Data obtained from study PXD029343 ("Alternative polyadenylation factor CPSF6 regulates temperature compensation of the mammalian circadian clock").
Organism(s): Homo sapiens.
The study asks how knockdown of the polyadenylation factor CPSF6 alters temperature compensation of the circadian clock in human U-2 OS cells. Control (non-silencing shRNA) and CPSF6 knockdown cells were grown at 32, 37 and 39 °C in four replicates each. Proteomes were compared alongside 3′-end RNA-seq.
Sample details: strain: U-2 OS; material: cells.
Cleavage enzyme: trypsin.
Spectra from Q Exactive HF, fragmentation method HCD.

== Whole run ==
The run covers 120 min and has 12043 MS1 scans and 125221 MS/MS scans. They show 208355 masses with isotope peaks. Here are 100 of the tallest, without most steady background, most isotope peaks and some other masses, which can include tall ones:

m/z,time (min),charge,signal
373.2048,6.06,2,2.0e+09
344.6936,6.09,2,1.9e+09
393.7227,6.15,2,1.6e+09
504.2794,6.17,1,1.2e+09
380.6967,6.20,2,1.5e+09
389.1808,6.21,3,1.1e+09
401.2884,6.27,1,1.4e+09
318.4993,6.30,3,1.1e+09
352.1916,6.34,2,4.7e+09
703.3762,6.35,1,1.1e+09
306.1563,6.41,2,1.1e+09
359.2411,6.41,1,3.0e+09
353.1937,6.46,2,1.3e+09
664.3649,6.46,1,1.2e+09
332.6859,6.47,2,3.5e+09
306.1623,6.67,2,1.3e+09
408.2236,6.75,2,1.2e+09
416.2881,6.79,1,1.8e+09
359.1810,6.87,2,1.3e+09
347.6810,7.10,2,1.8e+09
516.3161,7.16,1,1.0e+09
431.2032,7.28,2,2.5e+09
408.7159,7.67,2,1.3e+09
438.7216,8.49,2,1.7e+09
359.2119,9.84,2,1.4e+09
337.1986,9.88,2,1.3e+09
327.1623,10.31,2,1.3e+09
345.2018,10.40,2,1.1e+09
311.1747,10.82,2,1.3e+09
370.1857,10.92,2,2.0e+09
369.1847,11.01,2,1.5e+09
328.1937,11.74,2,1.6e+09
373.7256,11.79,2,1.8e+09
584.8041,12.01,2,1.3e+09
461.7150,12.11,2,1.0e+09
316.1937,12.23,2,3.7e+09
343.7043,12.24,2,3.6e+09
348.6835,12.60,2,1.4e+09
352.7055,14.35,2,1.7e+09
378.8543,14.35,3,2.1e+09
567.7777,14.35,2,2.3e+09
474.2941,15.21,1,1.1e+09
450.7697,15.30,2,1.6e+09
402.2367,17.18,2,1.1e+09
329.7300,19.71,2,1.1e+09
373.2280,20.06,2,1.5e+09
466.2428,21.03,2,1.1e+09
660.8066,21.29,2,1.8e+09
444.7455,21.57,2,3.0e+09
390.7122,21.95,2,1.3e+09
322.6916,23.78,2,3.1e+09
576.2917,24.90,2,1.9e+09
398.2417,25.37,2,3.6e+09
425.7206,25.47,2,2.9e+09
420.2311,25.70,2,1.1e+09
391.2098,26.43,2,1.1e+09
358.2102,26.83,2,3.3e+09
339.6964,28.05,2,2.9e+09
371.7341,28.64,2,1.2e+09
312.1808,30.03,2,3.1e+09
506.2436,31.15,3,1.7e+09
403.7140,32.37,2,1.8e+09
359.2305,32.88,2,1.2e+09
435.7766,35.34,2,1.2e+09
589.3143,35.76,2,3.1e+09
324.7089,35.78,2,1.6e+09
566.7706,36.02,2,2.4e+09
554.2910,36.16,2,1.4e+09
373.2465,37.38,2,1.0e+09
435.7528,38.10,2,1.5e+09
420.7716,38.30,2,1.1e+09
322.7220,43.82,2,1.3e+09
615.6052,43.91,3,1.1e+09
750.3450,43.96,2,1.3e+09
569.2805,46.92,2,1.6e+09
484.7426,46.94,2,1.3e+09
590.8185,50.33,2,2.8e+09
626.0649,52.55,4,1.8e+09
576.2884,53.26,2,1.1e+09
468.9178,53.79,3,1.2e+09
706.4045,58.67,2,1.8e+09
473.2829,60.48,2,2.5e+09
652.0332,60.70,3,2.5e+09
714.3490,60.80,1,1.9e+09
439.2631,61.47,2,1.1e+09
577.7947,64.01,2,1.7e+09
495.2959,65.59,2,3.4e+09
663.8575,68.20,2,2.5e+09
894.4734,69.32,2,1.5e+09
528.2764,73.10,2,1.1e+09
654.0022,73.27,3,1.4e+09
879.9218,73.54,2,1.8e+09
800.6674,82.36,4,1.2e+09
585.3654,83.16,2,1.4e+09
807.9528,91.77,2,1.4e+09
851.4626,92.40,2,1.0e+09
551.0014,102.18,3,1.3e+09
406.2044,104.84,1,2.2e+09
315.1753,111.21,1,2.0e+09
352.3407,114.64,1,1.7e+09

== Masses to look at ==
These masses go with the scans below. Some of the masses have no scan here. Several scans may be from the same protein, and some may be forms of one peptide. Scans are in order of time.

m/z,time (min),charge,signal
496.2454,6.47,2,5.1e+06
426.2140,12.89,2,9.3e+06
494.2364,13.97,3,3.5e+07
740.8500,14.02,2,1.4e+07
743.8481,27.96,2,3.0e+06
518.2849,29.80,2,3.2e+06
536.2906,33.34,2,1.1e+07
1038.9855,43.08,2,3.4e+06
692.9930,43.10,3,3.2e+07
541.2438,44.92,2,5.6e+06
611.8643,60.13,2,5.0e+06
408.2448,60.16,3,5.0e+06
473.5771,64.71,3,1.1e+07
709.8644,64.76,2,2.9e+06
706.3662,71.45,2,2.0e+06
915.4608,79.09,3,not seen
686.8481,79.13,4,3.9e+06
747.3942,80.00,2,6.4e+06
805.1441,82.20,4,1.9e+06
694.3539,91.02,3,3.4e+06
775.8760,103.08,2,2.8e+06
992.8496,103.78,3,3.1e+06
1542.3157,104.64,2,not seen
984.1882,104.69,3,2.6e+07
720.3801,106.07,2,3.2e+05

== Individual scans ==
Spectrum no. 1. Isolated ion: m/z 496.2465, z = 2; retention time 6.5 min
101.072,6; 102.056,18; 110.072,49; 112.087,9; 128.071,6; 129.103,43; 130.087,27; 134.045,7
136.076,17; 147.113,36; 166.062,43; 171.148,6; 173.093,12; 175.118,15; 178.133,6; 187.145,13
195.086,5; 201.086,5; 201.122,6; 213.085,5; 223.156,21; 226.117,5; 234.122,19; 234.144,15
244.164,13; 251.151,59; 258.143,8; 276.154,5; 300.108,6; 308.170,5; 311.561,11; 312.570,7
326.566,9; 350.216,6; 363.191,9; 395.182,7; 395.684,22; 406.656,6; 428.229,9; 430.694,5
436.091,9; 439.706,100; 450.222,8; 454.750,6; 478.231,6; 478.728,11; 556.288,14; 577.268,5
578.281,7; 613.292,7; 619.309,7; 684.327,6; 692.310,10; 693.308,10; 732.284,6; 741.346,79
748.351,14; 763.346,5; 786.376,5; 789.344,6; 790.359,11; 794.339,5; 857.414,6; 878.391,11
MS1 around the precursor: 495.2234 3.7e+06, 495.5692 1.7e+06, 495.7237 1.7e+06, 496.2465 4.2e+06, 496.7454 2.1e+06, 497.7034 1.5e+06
Top hit: IHGAYSSEK (prob. 99%)
Source protein: Guanine nucleotide-binding protein-like 1 (GNL1, P36915)
Explained peaks: 102.056 imm(E), 110.072 imm(H), 129.103 y1-H2O, 130.087 y1-NH3, 136.076 imm(Y), 147.113 y1, 223.156 a2, 251.151 b2, 258.143 y2-H2O, 276.154 y2, 308.170 b3, 363.191 y3, 430.694 y8-H2O++, 439.706 y8++, 450.222 y4, 613.292 y5, 684.327 y6, 741.346 y7, 878.391 y8

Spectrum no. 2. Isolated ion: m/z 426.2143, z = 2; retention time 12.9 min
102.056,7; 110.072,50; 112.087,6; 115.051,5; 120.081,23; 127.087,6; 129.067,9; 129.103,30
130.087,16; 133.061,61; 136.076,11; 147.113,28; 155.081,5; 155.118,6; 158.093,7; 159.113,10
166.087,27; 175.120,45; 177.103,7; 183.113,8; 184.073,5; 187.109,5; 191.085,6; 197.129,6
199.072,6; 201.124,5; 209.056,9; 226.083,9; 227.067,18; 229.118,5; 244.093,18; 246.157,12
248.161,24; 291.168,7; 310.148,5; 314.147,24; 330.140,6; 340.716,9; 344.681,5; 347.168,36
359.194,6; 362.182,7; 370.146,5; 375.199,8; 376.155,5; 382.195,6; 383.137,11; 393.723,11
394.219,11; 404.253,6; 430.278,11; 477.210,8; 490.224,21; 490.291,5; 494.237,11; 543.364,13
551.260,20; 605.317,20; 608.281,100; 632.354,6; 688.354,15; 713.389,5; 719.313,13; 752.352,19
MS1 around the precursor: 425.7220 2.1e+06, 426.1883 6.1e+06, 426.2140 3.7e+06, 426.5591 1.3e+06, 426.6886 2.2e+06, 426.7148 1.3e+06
Top hit: VM[Oxidation]DLETK (prob. 90%)
Source protein: NHL repeat-containing protein 2 (NHLRC2, Q8NBF2)
Explained peaks: 102.056 imm(E), 129.103 y1-H2O, 130.087 y1-NH3, 147.113 y1, 183.113 b2-CH4SO, 248.161 y2, 359.194 y3-H2O, 490.291 y4, 605.317 y5, 688.354 y6-CH4SO, 752.352 y6

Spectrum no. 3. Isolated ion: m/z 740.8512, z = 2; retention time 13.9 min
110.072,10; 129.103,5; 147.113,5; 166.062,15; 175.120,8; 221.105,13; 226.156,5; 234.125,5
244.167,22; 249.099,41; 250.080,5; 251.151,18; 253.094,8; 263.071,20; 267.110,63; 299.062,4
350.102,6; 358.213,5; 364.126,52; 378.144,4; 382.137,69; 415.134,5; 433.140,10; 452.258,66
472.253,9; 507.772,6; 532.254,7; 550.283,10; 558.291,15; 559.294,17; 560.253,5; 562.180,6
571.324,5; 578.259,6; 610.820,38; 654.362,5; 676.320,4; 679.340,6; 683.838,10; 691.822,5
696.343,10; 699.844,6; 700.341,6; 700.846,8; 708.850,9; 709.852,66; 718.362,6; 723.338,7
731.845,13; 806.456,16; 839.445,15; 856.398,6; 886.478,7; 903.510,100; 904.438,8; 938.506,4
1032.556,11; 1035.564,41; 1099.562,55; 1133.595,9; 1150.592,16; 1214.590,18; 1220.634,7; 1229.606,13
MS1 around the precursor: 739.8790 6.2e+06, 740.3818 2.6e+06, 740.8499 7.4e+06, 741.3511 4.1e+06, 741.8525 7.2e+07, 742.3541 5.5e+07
Top hit: EHDPVGQM[Oxidation]VNNPK (prob. 99%)
Source protein: Exportin-2 (CSE1L, P55060)
Explained peaks: 110.072 imm(H), 129.103 y1-H2O, 147.113 y1, 226.156 y2-H2O, 244.167 y2, 249.099 b2-H2O, 267.110 b2, 358.213 y3, 364.126 b3-H2O, 382.137 b3, 472.253 y4, 550.283 y10++, 560.253 b5-H2O, 571.324 y5, 578.259 b5, 654.362 y6-CH4SO, 708.850 parent-CH4SO++, 718.362 y6, 731.845 parent-H2O++, 839.445 y8-CH4SO, 938.506 y9-CH4SO, 1035.564 y10-CH4SO, 1099.562 y10, 1150.592 y11-CH4SO, 1214.590 y11

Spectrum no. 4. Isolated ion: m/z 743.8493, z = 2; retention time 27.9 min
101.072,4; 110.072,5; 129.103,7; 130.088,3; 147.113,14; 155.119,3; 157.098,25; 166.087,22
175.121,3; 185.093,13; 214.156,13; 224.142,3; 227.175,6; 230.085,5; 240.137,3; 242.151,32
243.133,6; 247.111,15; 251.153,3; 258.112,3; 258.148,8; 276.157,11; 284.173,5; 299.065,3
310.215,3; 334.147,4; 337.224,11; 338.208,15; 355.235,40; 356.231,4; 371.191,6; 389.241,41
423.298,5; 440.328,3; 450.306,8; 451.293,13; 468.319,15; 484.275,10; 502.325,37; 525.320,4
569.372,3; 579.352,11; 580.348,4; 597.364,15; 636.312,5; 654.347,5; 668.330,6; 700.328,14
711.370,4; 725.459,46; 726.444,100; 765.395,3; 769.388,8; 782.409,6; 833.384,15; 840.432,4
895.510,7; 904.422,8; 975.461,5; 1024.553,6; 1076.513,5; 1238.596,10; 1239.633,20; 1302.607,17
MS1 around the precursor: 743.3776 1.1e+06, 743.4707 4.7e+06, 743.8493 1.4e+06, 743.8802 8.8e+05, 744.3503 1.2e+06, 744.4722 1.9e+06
Top hit: SPPETAAPVEDM[Oxidation]AR (prob. 90%)
Source protein: SH3 domain-binding protein 1 (SH3BP1, Q9Y3L3) (or a close relative)
Explained peaks: 157.098 a2, 175.121 y1, 185.093 b2, 668.330 y13-CH4SO++, 700.328 y13++, 769.388 y7-CH4SO, 833.384 y7, 904.422 y8, 975.461 y9, 1076.513 y10, 1302.607 y12
Probably mixed in: VM[Oxidation]SQEIQEQLHK [z=2] - 147.113 y1, 247.111 b2, 284.173 y2, 334.147 b3, 525.320 y4, 895.510 y7, 1024.553 y8, 1239.633 y10

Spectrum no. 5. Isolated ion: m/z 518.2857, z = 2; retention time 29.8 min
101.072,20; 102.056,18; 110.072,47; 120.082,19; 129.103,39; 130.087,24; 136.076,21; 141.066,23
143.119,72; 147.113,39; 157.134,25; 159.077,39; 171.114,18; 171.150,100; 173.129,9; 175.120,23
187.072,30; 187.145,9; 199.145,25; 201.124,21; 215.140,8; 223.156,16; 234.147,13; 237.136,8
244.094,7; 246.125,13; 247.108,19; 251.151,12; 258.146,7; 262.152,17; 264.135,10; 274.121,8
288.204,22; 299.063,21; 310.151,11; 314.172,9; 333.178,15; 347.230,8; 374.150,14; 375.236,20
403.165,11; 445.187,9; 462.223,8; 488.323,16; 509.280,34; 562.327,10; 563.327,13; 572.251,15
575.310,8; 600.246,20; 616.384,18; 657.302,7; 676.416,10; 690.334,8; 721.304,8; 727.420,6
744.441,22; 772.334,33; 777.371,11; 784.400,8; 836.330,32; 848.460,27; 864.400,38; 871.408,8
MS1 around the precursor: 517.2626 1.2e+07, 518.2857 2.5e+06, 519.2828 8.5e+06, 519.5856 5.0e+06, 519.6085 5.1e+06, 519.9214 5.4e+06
Top hit: QYQQIISR (prob. 99%)
Source protein: RelA-associated inhibitor (PPP1R13L, Q8WUF5)
Explained peaks: 101.072 a1, 136.076 imm(Y), 175.120 y1, 262.152 y2, 264.135 a2, 274.121 b2-H2O, 375.236 y3, 403.165 b3-NH3, 488.323 y4, 509.280 parent-H2O++, 616.384 y5, 727.420 y6-NH3, 744.441 y6

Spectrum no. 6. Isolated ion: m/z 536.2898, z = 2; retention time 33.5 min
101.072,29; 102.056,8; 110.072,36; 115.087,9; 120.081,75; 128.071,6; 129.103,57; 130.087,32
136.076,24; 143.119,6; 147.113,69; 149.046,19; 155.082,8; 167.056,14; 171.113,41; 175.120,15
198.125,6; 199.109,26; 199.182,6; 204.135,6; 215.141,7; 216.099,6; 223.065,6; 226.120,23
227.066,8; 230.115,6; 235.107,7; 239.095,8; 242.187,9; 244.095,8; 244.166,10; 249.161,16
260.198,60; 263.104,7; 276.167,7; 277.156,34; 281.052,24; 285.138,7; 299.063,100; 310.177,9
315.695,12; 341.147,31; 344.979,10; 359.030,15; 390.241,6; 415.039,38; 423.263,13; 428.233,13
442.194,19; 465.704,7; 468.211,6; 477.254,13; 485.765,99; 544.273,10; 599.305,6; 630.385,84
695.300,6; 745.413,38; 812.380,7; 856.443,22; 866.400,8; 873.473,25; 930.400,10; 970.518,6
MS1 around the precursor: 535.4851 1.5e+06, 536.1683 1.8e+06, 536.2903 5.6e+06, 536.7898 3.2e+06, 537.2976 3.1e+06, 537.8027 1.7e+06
Top hit: TPQDPSSVLK (prob. 99%)
Source protein: Guanine nucleotide-binding protein-like 1 (GNL1, P36915)
Explained peaks: 101.072 imm(Q), 129.103 y1-H2O, 130.087 y1-NH3, 147.113 y1, 171.113 a2, 198.125 PQ-CO internal, 199.109 b2, 216.099 QD-CO internal, 226.120 PQ internal, 242.187 y2-H2O, 244.095 QD internal, 260.198 y2, 315.695 y6++, 341.147 PQD internal, 428.233 y8-H2O++, 442.194 b4, 477.254 y9-NH3++, 485.765 y9++, 630.385 y6, 695.300 b7-H2O, 745.413 y7, 812.380 b8, 856.443 y8-NH3, 873.473 y8, 970.518 y9

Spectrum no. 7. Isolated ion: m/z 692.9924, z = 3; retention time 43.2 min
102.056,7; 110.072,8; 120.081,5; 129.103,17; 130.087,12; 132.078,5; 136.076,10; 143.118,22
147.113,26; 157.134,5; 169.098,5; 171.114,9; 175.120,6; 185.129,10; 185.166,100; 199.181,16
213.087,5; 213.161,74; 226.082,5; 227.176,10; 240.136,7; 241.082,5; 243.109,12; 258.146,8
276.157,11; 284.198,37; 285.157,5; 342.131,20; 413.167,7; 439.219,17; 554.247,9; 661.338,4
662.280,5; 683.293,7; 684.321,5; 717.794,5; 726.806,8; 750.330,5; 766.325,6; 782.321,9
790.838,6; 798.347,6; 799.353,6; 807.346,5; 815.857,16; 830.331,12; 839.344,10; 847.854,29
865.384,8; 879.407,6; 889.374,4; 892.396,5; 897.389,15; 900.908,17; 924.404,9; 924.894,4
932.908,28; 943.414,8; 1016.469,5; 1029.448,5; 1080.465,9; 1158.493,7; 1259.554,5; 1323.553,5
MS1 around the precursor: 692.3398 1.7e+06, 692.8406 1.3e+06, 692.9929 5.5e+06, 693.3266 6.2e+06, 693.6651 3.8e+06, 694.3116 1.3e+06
Top hit: VLAVNQENEHLM[Oxidation]EDYEK (prob. 99%)
Source protein: Alpha-actinin-4 (ACTN4, O43707)
Explained peaks: 102.056 imm(E), 110.072 imm(H), 129.103 y1-H2O, 130.087 y1-NH3, 136.076 imm(Y), 143.118 AV-CO internal, 147.113 y1, 157.134 LA-CO internal, 171.114 AV internal, 185.129 LA internal, 185.166 a2, 213.161 b2, 243.109 NQ internal, 258.146 y2-H2O, 276.157 y2, 284.198 b3, 285.157 AVN internal, 439.219 y3, 554.247 y4, 662.280 y10++, 683.293 y5, 717.794 y11-H2O++, 726.806 y11++, 766.325 y6-CH4SO, 782.321 y12-NH3++, 790.838 y12++, 815.857 y13-CH4SO++, 830.331 y6, 839.344 y13-NH3++, 847.854 y13++, 865.384 y14-CH4SO++, 879.407 y7-CH4SO, 892.396 b15-H2O++, 897.389 y14++, 900.908 y15-CH4SO++, 924.404 y15-NH3++, 932.908 y15++, 943.414 y7, 1016.469 y8-CH4SO, 1080.465 y8, 1259.554 y10-CH4SO, 1323.553 y10

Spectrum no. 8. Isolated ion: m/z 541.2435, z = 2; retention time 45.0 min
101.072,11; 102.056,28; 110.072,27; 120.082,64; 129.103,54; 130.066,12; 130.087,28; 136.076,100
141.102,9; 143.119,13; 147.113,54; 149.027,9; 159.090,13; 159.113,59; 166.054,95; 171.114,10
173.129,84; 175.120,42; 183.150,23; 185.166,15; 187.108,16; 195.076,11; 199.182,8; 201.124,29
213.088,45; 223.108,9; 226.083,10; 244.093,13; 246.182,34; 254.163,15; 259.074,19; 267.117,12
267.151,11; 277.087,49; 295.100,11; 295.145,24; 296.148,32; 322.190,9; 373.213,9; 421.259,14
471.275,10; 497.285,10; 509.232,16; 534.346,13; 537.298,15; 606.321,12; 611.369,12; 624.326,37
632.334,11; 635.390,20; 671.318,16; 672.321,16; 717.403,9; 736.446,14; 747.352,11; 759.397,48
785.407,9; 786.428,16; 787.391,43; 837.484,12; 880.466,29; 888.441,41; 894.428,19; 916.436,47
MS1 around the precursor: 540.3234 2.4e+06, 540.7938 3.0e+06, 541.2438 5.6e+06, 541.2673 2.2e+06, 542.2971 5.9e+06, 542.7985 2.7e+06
Top hit: RPPWSYEM[Oxidation] (prob. 99%)
Source protein: Guanine nucleotide-binding protein-like 1 (GNL1, P36915)
Explained peaks: 102.056 imm(E), 136.076 imm(Y), 159.090 imm(W), 166.054 y1, 254.163 b2, 277.087 y2-H2O, 295.100 y2, 537.298 b4, 606.321 b5-H2O, 624.326 b5, 759.397 a6, 787.391 b6, 888.441 a7, 916.436 b7

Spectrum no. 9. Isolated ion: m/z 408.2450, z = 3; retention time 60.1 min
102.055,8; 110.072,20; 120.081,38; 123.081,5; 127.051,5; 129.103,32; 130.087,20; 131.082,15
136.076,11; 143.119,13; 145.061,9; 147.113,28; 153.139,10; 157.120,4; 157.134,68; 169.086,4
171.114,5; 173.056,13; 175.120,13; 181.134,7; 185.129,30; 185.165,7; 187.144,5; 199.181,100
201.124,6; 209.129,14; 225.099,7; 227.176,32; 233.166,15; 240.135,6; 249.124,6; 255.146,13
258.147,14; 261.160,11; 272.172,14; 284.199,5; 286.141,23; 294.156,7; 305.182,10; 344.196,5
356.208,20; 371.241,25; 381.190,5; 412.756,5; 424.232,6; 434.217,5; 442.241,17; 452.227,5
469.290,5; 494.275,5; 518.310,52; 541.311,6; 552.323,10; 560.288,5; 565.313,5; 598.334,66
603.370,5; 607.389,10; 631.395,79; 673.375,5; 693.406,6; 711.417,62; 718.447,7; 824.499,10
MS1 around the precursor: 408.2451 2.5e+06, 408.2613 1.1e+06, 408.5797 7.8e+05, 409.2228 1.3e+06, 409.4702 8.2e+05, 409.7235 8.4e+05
Top hit: DGLLIIGVHSAK (prob. 99%)
Source protein: NHL repeat-containing protein 2 (NHLRC2, Q8NBF2)
Explained peaks: 110.072 imm(H), 129.103 y1-H2O, 130.087 y1-NH3, 145.061 a2, 147.113 y1, 173.056 b2, 201.124 y2-NH3, 258.147 a3, 284.199 GLL internal, 286.141 b3, 294.156 GVH internal, 305.182 y3, 356.208 y7++, 381.190 GVHS internal, 412.756 y8++, 424.232 y4-H2O, 442.241 y4, 469.290 y9++, 541.311 y5, 598.334 y6, 607.389 b6-H2O, 693.406 y7-H2O, 711.417 y7, 824.499 y8

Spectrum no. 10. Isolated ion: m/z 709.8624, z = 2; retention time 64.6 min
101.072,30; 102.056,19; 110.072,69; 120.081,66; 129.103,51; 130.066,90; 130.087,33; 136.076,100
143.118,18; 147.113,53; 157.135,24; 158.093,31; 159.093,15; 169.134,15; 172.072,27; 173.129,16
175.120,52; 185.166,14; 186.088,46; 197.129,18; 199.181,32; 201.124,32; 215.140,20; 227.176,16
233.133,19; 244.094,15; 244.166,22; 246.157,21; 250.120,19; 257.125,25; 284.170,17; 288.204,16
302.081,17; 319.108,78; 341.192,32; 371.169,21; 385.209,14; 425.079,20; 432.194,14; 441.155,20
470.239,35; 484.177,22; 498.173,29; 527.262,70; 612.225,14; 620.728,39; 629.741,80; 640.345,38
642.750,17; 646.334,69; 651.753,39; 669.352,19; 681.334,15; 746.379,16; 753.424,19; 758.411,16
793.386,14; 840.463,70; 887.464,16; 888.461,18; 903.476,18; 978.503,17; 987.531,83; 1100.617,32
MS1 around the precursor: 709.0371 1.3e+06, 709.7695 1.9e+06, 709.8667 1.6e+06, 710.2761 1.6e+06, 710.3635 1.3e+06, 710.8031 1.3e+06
Top hit: GNM[Oxidation]LFSLIGEGHK (prob. 99%)
Source protein: NHL repeat-containing protein 2 (NHLRC2, Q8NBF2)
Explained peaks: 102.056 imm(E), 110.072 imm(H), 120.081 imm(F), 129.103 y1-H2O, 130.087 y1-NH3, 147.113 y1, 172.072 b2, 244.094 GEG internal, 284.170 y2, 302.081 b3-NH3, 319.108 b3, 341.192 y3, 432.194 b4, 470.239 y4, 527.262 y5, 640.345 y6, 753.424 y7, 840.463 y8, 987.531 y9, 1100.617 y10

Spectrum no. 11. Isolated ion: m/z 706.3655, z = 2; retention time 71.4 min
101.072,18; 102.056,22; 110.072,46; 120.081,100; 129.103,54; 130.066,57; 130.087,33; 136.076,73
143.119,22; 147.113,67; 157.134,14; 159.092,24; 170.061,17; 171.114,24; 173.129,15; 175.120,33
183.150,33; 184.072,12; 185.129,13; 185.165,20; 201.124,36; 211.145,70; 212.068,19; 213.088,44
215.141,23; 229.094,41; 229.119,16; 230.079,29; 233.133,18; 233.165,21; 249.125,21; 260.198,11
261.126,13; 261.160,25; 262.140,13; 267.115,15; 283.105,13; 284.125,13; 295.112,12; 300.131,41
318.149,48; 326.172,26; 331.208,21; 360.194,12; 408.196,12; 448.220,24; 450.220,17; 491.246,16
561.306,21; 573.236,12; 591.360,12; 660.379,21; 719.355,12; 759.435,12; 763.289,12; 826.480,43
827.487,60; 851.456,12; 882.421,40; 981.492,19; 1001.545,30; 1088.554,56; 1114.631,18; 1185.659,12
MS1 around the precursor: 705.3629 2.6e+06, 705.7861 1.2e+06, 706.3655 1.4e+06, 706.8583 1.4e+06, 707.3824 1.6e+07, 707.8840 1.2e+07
Top hit: GIM[Oxidation]LVYDITNEK (prob. 99%)
Source protein: Ras-related protein Rab-8A (RAB8A, P61006) (or a close relative)
Explained peaks: 102.056 imm(E), 129.103 y1-H2O, 130.087 y1-NH3, 136.076 imm(Y), 143.119 a2, 147.113 y1, 171.114 b2, 318.149 b3, 360.194 M[Oxidation]LV internal, 491.246 y4, 719.355 y6, 882.421 y7, 981.492 y8

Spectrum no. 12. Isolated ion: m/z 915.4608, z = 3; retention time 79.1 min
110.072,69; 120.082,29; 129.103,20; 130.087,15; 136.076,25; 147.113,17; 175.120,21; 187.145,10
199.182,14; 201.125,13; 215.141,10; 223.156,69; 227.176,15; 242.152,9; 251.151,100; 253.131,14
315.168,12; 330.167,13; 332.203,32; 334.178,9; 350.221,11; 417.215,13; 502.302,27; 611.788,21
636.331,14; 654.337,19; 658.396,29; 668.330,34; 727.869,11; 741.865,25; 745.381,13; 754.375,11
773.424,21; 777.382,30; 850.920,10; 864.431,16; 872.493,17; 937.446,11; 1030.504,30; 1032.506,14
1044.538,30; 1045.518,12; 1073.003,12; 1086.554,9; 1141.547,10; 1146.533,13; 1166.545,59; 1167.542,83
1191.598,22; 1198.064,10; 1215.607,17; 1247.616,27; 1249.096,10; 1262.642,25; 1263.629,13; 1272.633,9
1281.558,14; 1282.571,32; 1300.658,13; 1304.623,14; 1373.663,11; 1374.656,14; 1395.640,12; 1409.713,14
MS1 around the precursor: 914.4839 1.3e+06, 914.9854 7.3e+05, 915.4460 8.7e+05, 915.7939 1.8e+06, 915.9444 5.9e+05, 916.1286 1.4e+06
Top hit: HLVGGERDPM[Oxidation]NLFAFGDVDGVGINAK (prob. 99%)
Source protein: NHL repeat-containing protein 2 (NHLRC2, Q8NBF2)
Explained peaks: 110.072 imm(H), 120.082 imm(F), 129.103 y1-H2O, 130.087 y1-NH3, 147.113 y1, 201.125 y2-NH3, 223.156 a2, 251.151 b2, 315.168 y3-NH3, 332.203 b3-H2O, 350.221 b3, 502.302 y5, 611.788 b11++, 658.396 y7, 668.330 b12++, 741.865 b13++, 773.424 y8, 777.382 b14++, 850.920 b15++, 864.431 b8, 872.493 y9, 1044.538 y11, 1141.547 b22-H2O++, 1191.598 y12, 1198.064 y23++, 1215.607 y24-CH4SO++, 1247.616 y24++, 1262.642 y13, 1409.713 y14

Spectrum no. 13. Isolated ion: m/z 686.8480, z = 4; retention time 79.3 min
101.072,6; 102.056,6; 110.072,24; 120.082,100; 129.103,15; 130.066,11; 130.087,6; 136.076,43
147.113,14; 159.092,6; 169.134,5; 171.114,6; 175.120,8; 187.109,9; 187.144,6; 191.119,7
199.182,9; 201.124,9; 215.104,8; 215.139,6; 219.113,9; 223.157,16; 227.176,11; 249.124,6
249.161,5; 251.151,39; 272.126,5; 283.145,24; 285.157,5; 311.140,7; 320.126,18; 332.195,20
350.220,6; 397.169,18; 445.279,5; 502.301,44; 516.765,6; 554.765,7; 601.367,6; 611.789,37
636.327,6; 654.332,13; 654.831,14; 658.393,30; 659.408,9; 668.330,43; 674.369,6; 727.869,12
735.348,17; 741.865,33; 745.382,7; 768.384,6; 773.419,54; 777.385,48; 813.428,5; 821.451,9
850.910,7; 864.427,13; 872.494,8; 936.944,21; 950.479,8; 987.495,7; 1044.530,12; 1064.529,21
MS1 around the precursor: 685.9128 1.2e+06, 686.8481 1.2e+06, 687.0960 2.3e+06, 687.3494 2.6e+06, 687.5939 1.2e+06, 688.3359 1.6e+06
The same neutral mass as scan 12, at another charge and at about the same time. Shared peaks include that scan's b14++, b15++, y1, y5, y7, y8, y9 and y11.
Top hit: HLVGGERDPM[Oxidation]NLFAFGDVDGVGINAK (prob. 99%)
Source protein: NHL repeat-containing protein 2 (NHLRC2, Q8NBF2)
Explained peaks: 102.056 imm(E), 110.072 imm(H), 120.082 imm(F), 129.103 y1-H2O, 130.087 y1-NH3, 147.113 y1, 171.114 GI internal, 187.109 DV-CO internal, 191.119 FA-CO internal, 201.124 y2-NH3, 215.104 DV internal, 219.113 FA internal, 223.157 a2, 251.151 b2, 272.126 GDV internal, 285.157 GIN internal, 320.126 FGD internal, 332.195 y3, 350.220 b3, 445.279 y4, 502.301 y5, 554.765 b10++, 601.367 y6, 611.789 b11++, 658.393 y7, 668.330 b12++, 741.865 b13++, 768.384 b14-H2O++, 773.419 y8, 777.385 b14++, 850.910 b15++, 864.427 b8, 872.494 y9, 936.944 b17++, 1044.530 y11

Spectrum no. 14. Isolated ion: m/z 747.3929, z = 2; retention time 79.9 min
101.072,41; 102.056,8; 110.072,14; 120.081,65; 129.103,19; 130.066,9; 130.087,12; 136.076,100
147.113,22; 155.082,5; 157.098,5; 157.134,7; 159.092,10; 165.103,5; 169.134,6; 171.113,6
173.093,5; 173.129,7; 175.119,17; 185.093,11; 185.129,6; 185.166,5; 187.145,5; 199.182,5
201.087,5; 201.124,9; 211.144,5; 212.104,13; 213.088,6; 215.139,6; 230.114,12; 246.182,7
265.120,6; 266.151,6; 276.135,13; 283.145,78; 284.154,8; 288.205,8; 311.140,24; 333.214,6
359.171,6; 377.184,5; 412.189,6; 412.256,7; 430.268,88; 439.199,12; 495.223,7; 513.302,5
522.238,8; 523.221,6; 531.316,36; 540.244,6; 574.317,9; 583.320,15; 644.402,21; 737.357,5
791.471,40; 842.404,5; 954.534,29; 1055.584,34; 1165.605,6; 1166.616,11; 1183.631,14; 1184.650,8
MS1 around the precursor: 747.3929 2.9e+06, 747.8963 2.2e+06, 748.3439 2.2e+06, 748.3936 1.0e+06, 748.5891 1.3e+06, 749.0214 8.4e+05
Top hit: YFQTYFLTPSVK (prob. 99%)
Source protein: Guanine nucleotide-binding protein-like 1 (GNL1, P36915)
Explained peaks: 101.072 imm(Q), 120.081 imm(F), 129.103 y1-H2O, 130.087 y1-NH3, 136.076 imm(Y), 147.113 y1, 157.098 PS-CO internal, 185.093 PS internal, 187.145 LT-CO internal, 212.104 QT-H2O internal, 215.139 LT internal, 230.114 QT internal, 246.182 y2, 265.120 TY internal, 276.135 FQ internal, 283.145 a2, 311.140 b2, 333.214 y3, 359.171 FQT-H2O internal, 377.184 FQT internal, 412.189 TYF internal, 412.256 y4-H2O, 430.268 y4, 439.199 b3, 513.302 y5-H2O, 522.238 b4-H2O, 523.221 b4-NH3, 531.316 y5, 540.244 b4, 583.320 y10-H2O++, 644.402 y6, 791.471 y7, 954.534 y8, 1055.584 y9, 1166.616 y10-NH3, 1183.631 y10

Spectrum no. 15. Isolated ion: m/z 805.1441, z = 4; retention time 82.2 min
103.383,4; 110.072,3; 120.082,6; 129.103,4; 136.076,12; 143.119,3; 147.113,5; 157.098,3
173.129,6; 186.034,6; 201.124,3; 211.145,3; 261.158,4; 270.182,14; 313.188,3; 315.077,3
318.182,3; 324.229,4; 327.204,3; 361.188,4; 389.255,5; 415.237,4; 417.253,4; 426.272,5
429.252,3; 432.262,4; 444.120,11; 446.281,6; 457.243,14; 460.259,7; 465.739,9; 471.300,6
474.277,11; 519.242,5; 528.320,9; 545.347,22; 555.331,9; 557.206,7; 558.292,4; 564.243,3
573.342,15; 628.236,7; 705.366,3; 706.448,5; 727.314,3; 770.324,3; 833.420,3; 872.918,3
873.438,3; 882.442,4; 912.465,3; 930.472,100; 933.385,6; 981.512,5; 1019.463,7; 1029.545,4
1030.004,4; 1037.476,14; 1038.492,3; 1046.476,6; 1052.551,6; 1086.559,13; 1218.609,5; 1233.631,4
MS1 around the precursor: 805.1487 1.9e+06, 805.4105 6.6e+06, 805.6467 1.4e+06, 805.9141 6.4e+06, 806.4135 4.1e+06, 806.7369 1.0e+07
Top hit: ANDHQGFYLLNSIIEHM[Oxidation]PPESVDQYRK (prob. 90%)
Source protein: Exportin-2 (CSE1L, P55060)
Explained peaks: 110.072 imm(H), 120.082 imm(F), 129.103 y1-H2O, 136.076 imm(Y), 147.113 y1, 770.324 b7, 872.918 y14++, 933.385 b8, 1030.004 y17++, 1046.476 b9, 1086.559 y18++, 1218.609 y10

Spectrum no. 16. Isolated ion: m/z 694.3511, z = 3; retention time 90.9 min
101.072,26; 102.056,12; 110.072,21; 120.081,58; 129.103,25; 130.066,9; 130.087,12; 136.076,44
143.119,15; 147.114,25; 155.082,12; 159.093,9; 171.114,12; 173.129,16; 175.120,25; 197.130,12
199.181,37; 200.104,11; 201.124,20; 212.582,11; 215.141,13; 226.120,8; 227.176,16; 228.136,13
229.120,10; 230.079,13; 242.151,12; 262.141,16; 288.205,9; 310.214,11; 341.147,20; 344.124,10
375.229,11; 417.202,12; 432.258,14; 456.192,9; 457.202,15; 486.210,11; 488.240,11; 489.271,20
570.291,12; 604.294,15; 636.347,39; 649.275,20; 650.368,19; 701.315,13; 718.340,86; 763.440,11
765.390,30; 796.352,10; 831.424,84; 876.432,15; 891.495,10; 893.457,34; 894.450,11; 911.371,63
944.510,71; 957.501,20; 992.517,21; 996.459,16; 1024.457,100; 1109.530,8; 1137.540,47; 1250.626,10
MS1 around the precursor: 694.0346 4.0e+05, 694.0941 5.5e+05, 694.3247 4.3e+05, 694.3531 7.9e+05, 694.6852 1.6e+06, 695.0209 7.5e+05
Top hit: AYNHYFDLIIINDNLDK (prob. 99%)
Source protein: Protein PALS2 (PALS2, Q9NZW5)
Explained peaks: 110.072 imm(H), 120.081 imm(F), 129.103 y1-H2O, 130.087 y1-NH3, 136.076 imm(Y), 147.114 y1, 199.181 LI-CO internal, 201.124 DL-CO internal, 227.176 LI internal, 228.136 IN internal, 229.120 DL internal, 230.079 ND internal, 262.141 y2, 344.124 NDN internal, 375.229 y3, 456.192 b7++, 486.210 b4, 489.271 y4, 604.294 y5, 649.275 b5, 701.315 y6-NH3, 718.340 y6, 796.352 b6, 831.424 y7, 911.371 b7, 944.510 y8, 996.459 a8, 1024.457 b8, 1137.540 b9, 1250.626 b10

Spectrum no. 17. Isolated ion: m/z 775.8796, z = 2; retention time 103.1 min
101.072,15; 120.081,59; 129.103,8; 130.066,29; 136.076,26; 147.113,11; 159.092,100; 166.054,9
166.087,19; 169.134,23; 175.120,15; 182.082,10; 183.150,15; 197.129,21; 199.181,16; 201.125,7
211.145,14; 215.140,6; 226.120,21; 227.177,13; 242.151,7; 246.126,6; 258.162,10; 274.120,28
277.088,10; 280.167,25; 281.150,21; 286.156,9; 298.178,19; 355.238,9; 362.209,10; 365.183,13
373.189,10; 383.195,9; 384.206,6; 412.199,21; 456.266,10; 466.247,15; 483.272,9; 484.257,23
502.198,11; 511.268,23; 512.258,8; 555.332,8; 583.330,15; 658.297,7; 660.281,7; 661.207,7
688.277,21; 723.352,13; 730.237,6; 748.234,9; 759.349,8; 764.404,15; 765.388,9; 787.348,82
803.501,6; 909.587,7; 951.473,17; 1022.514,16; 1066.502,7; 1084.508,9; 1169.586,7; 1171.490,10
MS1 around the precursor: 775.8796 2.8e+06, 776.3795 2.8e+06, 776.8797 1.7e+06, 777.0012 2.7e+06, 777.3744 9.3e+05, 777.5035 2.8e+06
Top hit: M[Oxidation]EPQWVPISWVY (prob. 99%)
Source protein: Protein PALS2 (PALS2, Q9NZW5)
Explained peaks: 101.072 imm(Q), 136.076 imm(Y), 159.092 imm(W), 182.082 y1, 277.088 b2, 280.167 PIS-H2O internal, 281.150 y2, 298.178 PIS internal, 373.189 SWV internal, 412.199 PQW internal, 484.257 PISW internal, 502.198 b4, 511.268 PQWV internal, 583.330 PISWV internal, 660.281 a5, 688.277 b5, 723.352 b6-CH4SO, 759.349 a6, 764.404 y6, 787.348 b6, 1066.502 b9-H2O, 1084.508 b9

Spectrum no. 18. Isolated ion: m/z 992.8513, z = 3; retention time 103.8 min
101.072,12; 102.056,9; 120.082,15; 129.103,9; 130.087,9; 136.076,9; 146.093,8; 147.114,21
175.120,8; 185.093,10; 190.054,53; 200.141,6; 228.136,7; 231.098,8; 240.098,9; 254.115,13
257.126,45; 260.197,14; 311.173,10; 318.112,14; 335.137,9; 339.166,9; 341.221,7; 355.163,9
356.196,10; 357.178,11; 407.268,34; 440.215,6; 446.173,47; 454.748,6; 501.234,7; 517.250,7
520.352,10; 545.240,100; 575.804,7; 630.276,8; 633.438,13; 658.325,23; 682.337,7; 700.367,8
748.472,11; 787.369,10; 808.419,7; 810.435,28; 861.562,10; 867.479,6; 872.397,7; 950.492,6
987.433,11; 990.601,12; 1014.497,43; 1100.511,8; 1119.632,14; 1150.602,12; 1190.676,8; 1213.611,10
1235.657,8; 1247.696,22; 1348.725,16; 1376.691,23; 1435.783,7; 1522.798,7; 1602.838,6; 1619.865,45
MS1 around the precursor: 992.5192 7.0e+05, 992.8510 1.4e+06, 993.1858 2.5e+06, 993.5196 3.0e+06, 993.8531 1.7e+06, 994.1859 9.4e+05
Top hit: [Acetyl]-M[Oxidation]QQVLENLTELPSSTGAEEIDLIFLK (prob. 99%)
Source protein: Protein PALS2 (PALS2, Q9NZW5)
Explained peaks: 101.072 imm(Q), 102.056 imm(E), 120.082 imm(F), 129.103 y1-H2O, 130.087 y1-NH3, 147.114 y1, 185.093 PS internal, 190.054 b1, 200.141 QV-CO internal, 228.136 QV internal, 231.098 TE internal, 254.115 b2-CH4SO, 257.126 QQ internal, 260.197 y2, 318.112 b2, 339.166 LEN-H2O internal, 341.221 QVL internal, 356.196 QQV internal, 357.178 LEN internal, 407.268 y3, 446.173 b3, 501.234 PSSTGA internal, 517.250 a4, 520.352 y4, 545.240 b4, 633.438 y5, 658.325 b5, 748.472 y6, 787.369 b6, 810.435 y15++, 990.601 y8, 1014.497 b8, 1119.632 y9, 1190.676 y10, 1247.696 y11, 1348.725 y12, 1435.783 y13, 1522.798 y14, 1602.838 y15-NH3, 1619.865 y15

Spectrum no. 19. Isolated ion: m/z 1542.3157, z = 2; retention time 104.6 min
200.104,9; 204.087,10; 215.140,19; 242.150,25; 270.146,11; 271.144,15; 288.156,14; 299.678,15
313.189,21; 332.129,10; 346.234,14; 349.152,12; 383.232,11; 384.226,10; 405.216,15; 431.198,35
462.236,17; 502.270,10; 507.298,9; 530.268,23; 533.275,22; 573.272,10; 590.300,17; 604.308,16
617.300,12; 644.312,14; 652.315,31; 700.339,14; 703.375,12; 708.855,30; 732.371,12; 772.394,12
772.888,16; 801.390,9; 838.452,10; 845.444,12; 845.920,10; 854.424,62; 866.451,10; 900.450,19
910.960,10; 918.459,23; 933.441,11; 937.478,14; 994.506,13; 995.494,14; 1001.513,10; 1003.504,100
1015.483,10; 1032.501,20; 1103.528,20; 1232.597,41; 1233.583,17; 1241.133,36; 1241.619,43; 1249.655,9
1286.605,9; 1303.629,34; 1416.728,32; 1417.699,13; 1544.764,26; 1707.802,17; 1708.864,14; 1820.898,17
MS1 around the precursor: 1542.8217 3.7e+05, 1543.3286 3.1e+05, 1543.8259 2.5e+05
Top hit: VPSM[Oxidation]VSTSLNAEALQYLQGYLQAASVTLL (prob. 90%)
Source protein: Exportin-2 (CSE1L, P55060)
Explained peaks: 270.146 VST-H2O internal, 288.156 VST internal, 313.189 ALQ internal, 332.129 PSM[Oxidation] internal, 346.234 y3, 349.152 QGY internal, 384.226 LQAA internal, 405.216 LQY internal, 431.198 b4, 462.236 YLQG internal, 502.270 a5, 530.268 b5, 533.275 QYLQ internal, 617.300 b6, 700.339 b7-H2O, 900.450 b9-H2O, 918.459 b9, 1015.483 b10-NH3, 1032.501 b10, 1103.528 b11, 1232.597 b12, 1286.605 b13-NH3, 1303.629 b13, 1416.728 b14, 1544.764 b15, 1707.802 b16, 1820.898 b17

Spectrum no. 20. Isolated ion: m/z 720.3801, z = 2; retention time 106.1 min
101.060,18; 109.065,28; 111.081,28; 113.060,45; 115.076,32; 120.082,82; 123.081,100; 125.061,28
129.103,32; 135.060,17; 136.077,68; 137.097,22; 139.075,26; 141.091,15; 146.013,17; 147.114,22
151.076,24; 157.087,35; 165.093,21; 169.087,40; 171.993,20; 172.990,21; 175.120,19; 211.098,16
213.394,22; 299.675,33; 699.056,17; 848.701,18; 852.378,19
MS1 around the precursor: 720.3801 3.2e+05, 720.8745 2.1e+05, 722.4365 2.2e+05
Top hit: unidentified

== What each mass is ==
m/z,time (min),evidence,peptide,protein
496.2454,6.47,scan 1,IHGAYSSEK,GNL1
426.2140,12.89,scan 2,VM[Oxidation]DLETK,NHLRC2
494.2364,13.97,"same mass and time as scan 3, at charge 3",EHDPVGQM[Oxidation]VNNPK,CSE1L
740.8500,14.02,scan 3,EHDPVGQM[Oxidation]VNNPK,CSE1L
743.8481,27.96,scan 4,SPPETAAPVEDM[Oxidation]AR,SH3BP1 (or a close relative)
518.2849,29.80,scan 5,QYQQIISR,PPP1R13L
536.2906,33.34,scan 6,TPQDPSSVLK,GNL1
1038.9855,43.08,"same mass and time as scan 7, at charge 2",VLAVNQENEHLM[Oxidation]EDYEK,ACTN4
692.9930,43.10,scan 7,VLAVNQENEHLM[Oxidation]EDYEK,ACTN4
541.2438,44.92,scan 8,RPPWSYEM[Oxidation],GNL1
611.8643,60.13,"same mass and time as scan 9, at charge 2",DGLLIIGVHSAK,NHLRC2
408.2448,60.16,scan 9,DGLLIIGVHSAK,NHLRC2
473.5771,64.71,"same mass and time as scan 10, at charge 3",GNM[Oxidation]LFSLIGEGHK,NHLRC2
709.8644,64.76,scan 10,GNM[Oxidation]LFSLIGEGHK,NHLRC2
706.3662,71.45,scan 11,GIM[Oxidation]LVYDITNEK,RAB8A (or a close relative)
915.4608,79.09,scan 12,HLVGGERDPM[Oxidation]NLFAFGDVDGVGINAK,NHLRC2
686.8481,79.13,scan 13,HLVGGERDPM[Oxidation]NLFAFGDVDGVGINAK,NHLRC2
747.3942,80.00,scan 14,YFQTYFLTPSVK,GNL1
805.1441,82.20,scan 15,ANDHQGFYLLNSIIEHM[Oxidation]PPESVDQYRK,CSE1L
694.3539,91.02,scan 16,AYNHYFDLIIINDNLDK,PALS2
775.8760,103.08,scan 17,M[Oxidation]EPQWVPISWVY,PALS2
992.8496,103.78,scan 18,[Acetyl]-M[Oxidation]QQVLENLTELPSSTGAEEIDLIFLK,PALS2
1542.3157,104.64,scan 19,VPSM[Oxidation]VSTSLNAEALQYLQGYLQAASVTLL,CSE1L
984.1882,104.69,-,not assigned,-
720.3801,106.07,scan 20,not assigned,-

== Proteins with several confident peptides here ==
- Scans 1, 6, 8 and 14: 4 peptides of Guanine nucleotide-binding protein-like 1 (GNL1, P36915). These scans cover residues 132-139, 159-167, 263-272 and 397-408 of its 607 residues.
- Scans 2, 9, 10, 12 and 13: 4 peptides of NHL repeat-containing protein 2 (NHLRC2, Q8NBF2). These scans cover residues 111-122, 172-184, 448-473 and 558-564 of its 726 residues.
- Scans 3, 15 and 19: 3 peptides of Exportin-2 (CSE1L, P55060). These scans cover residues 742-768, 913-925 and 943-971 of its 971 residues.
- Scans 16, 17 and 18: 3 peptides of Protein PALS2 (PALS2, Q9NZW5). These scans cover residues 1-26, 499-515 and 529-540 of its 540 residues.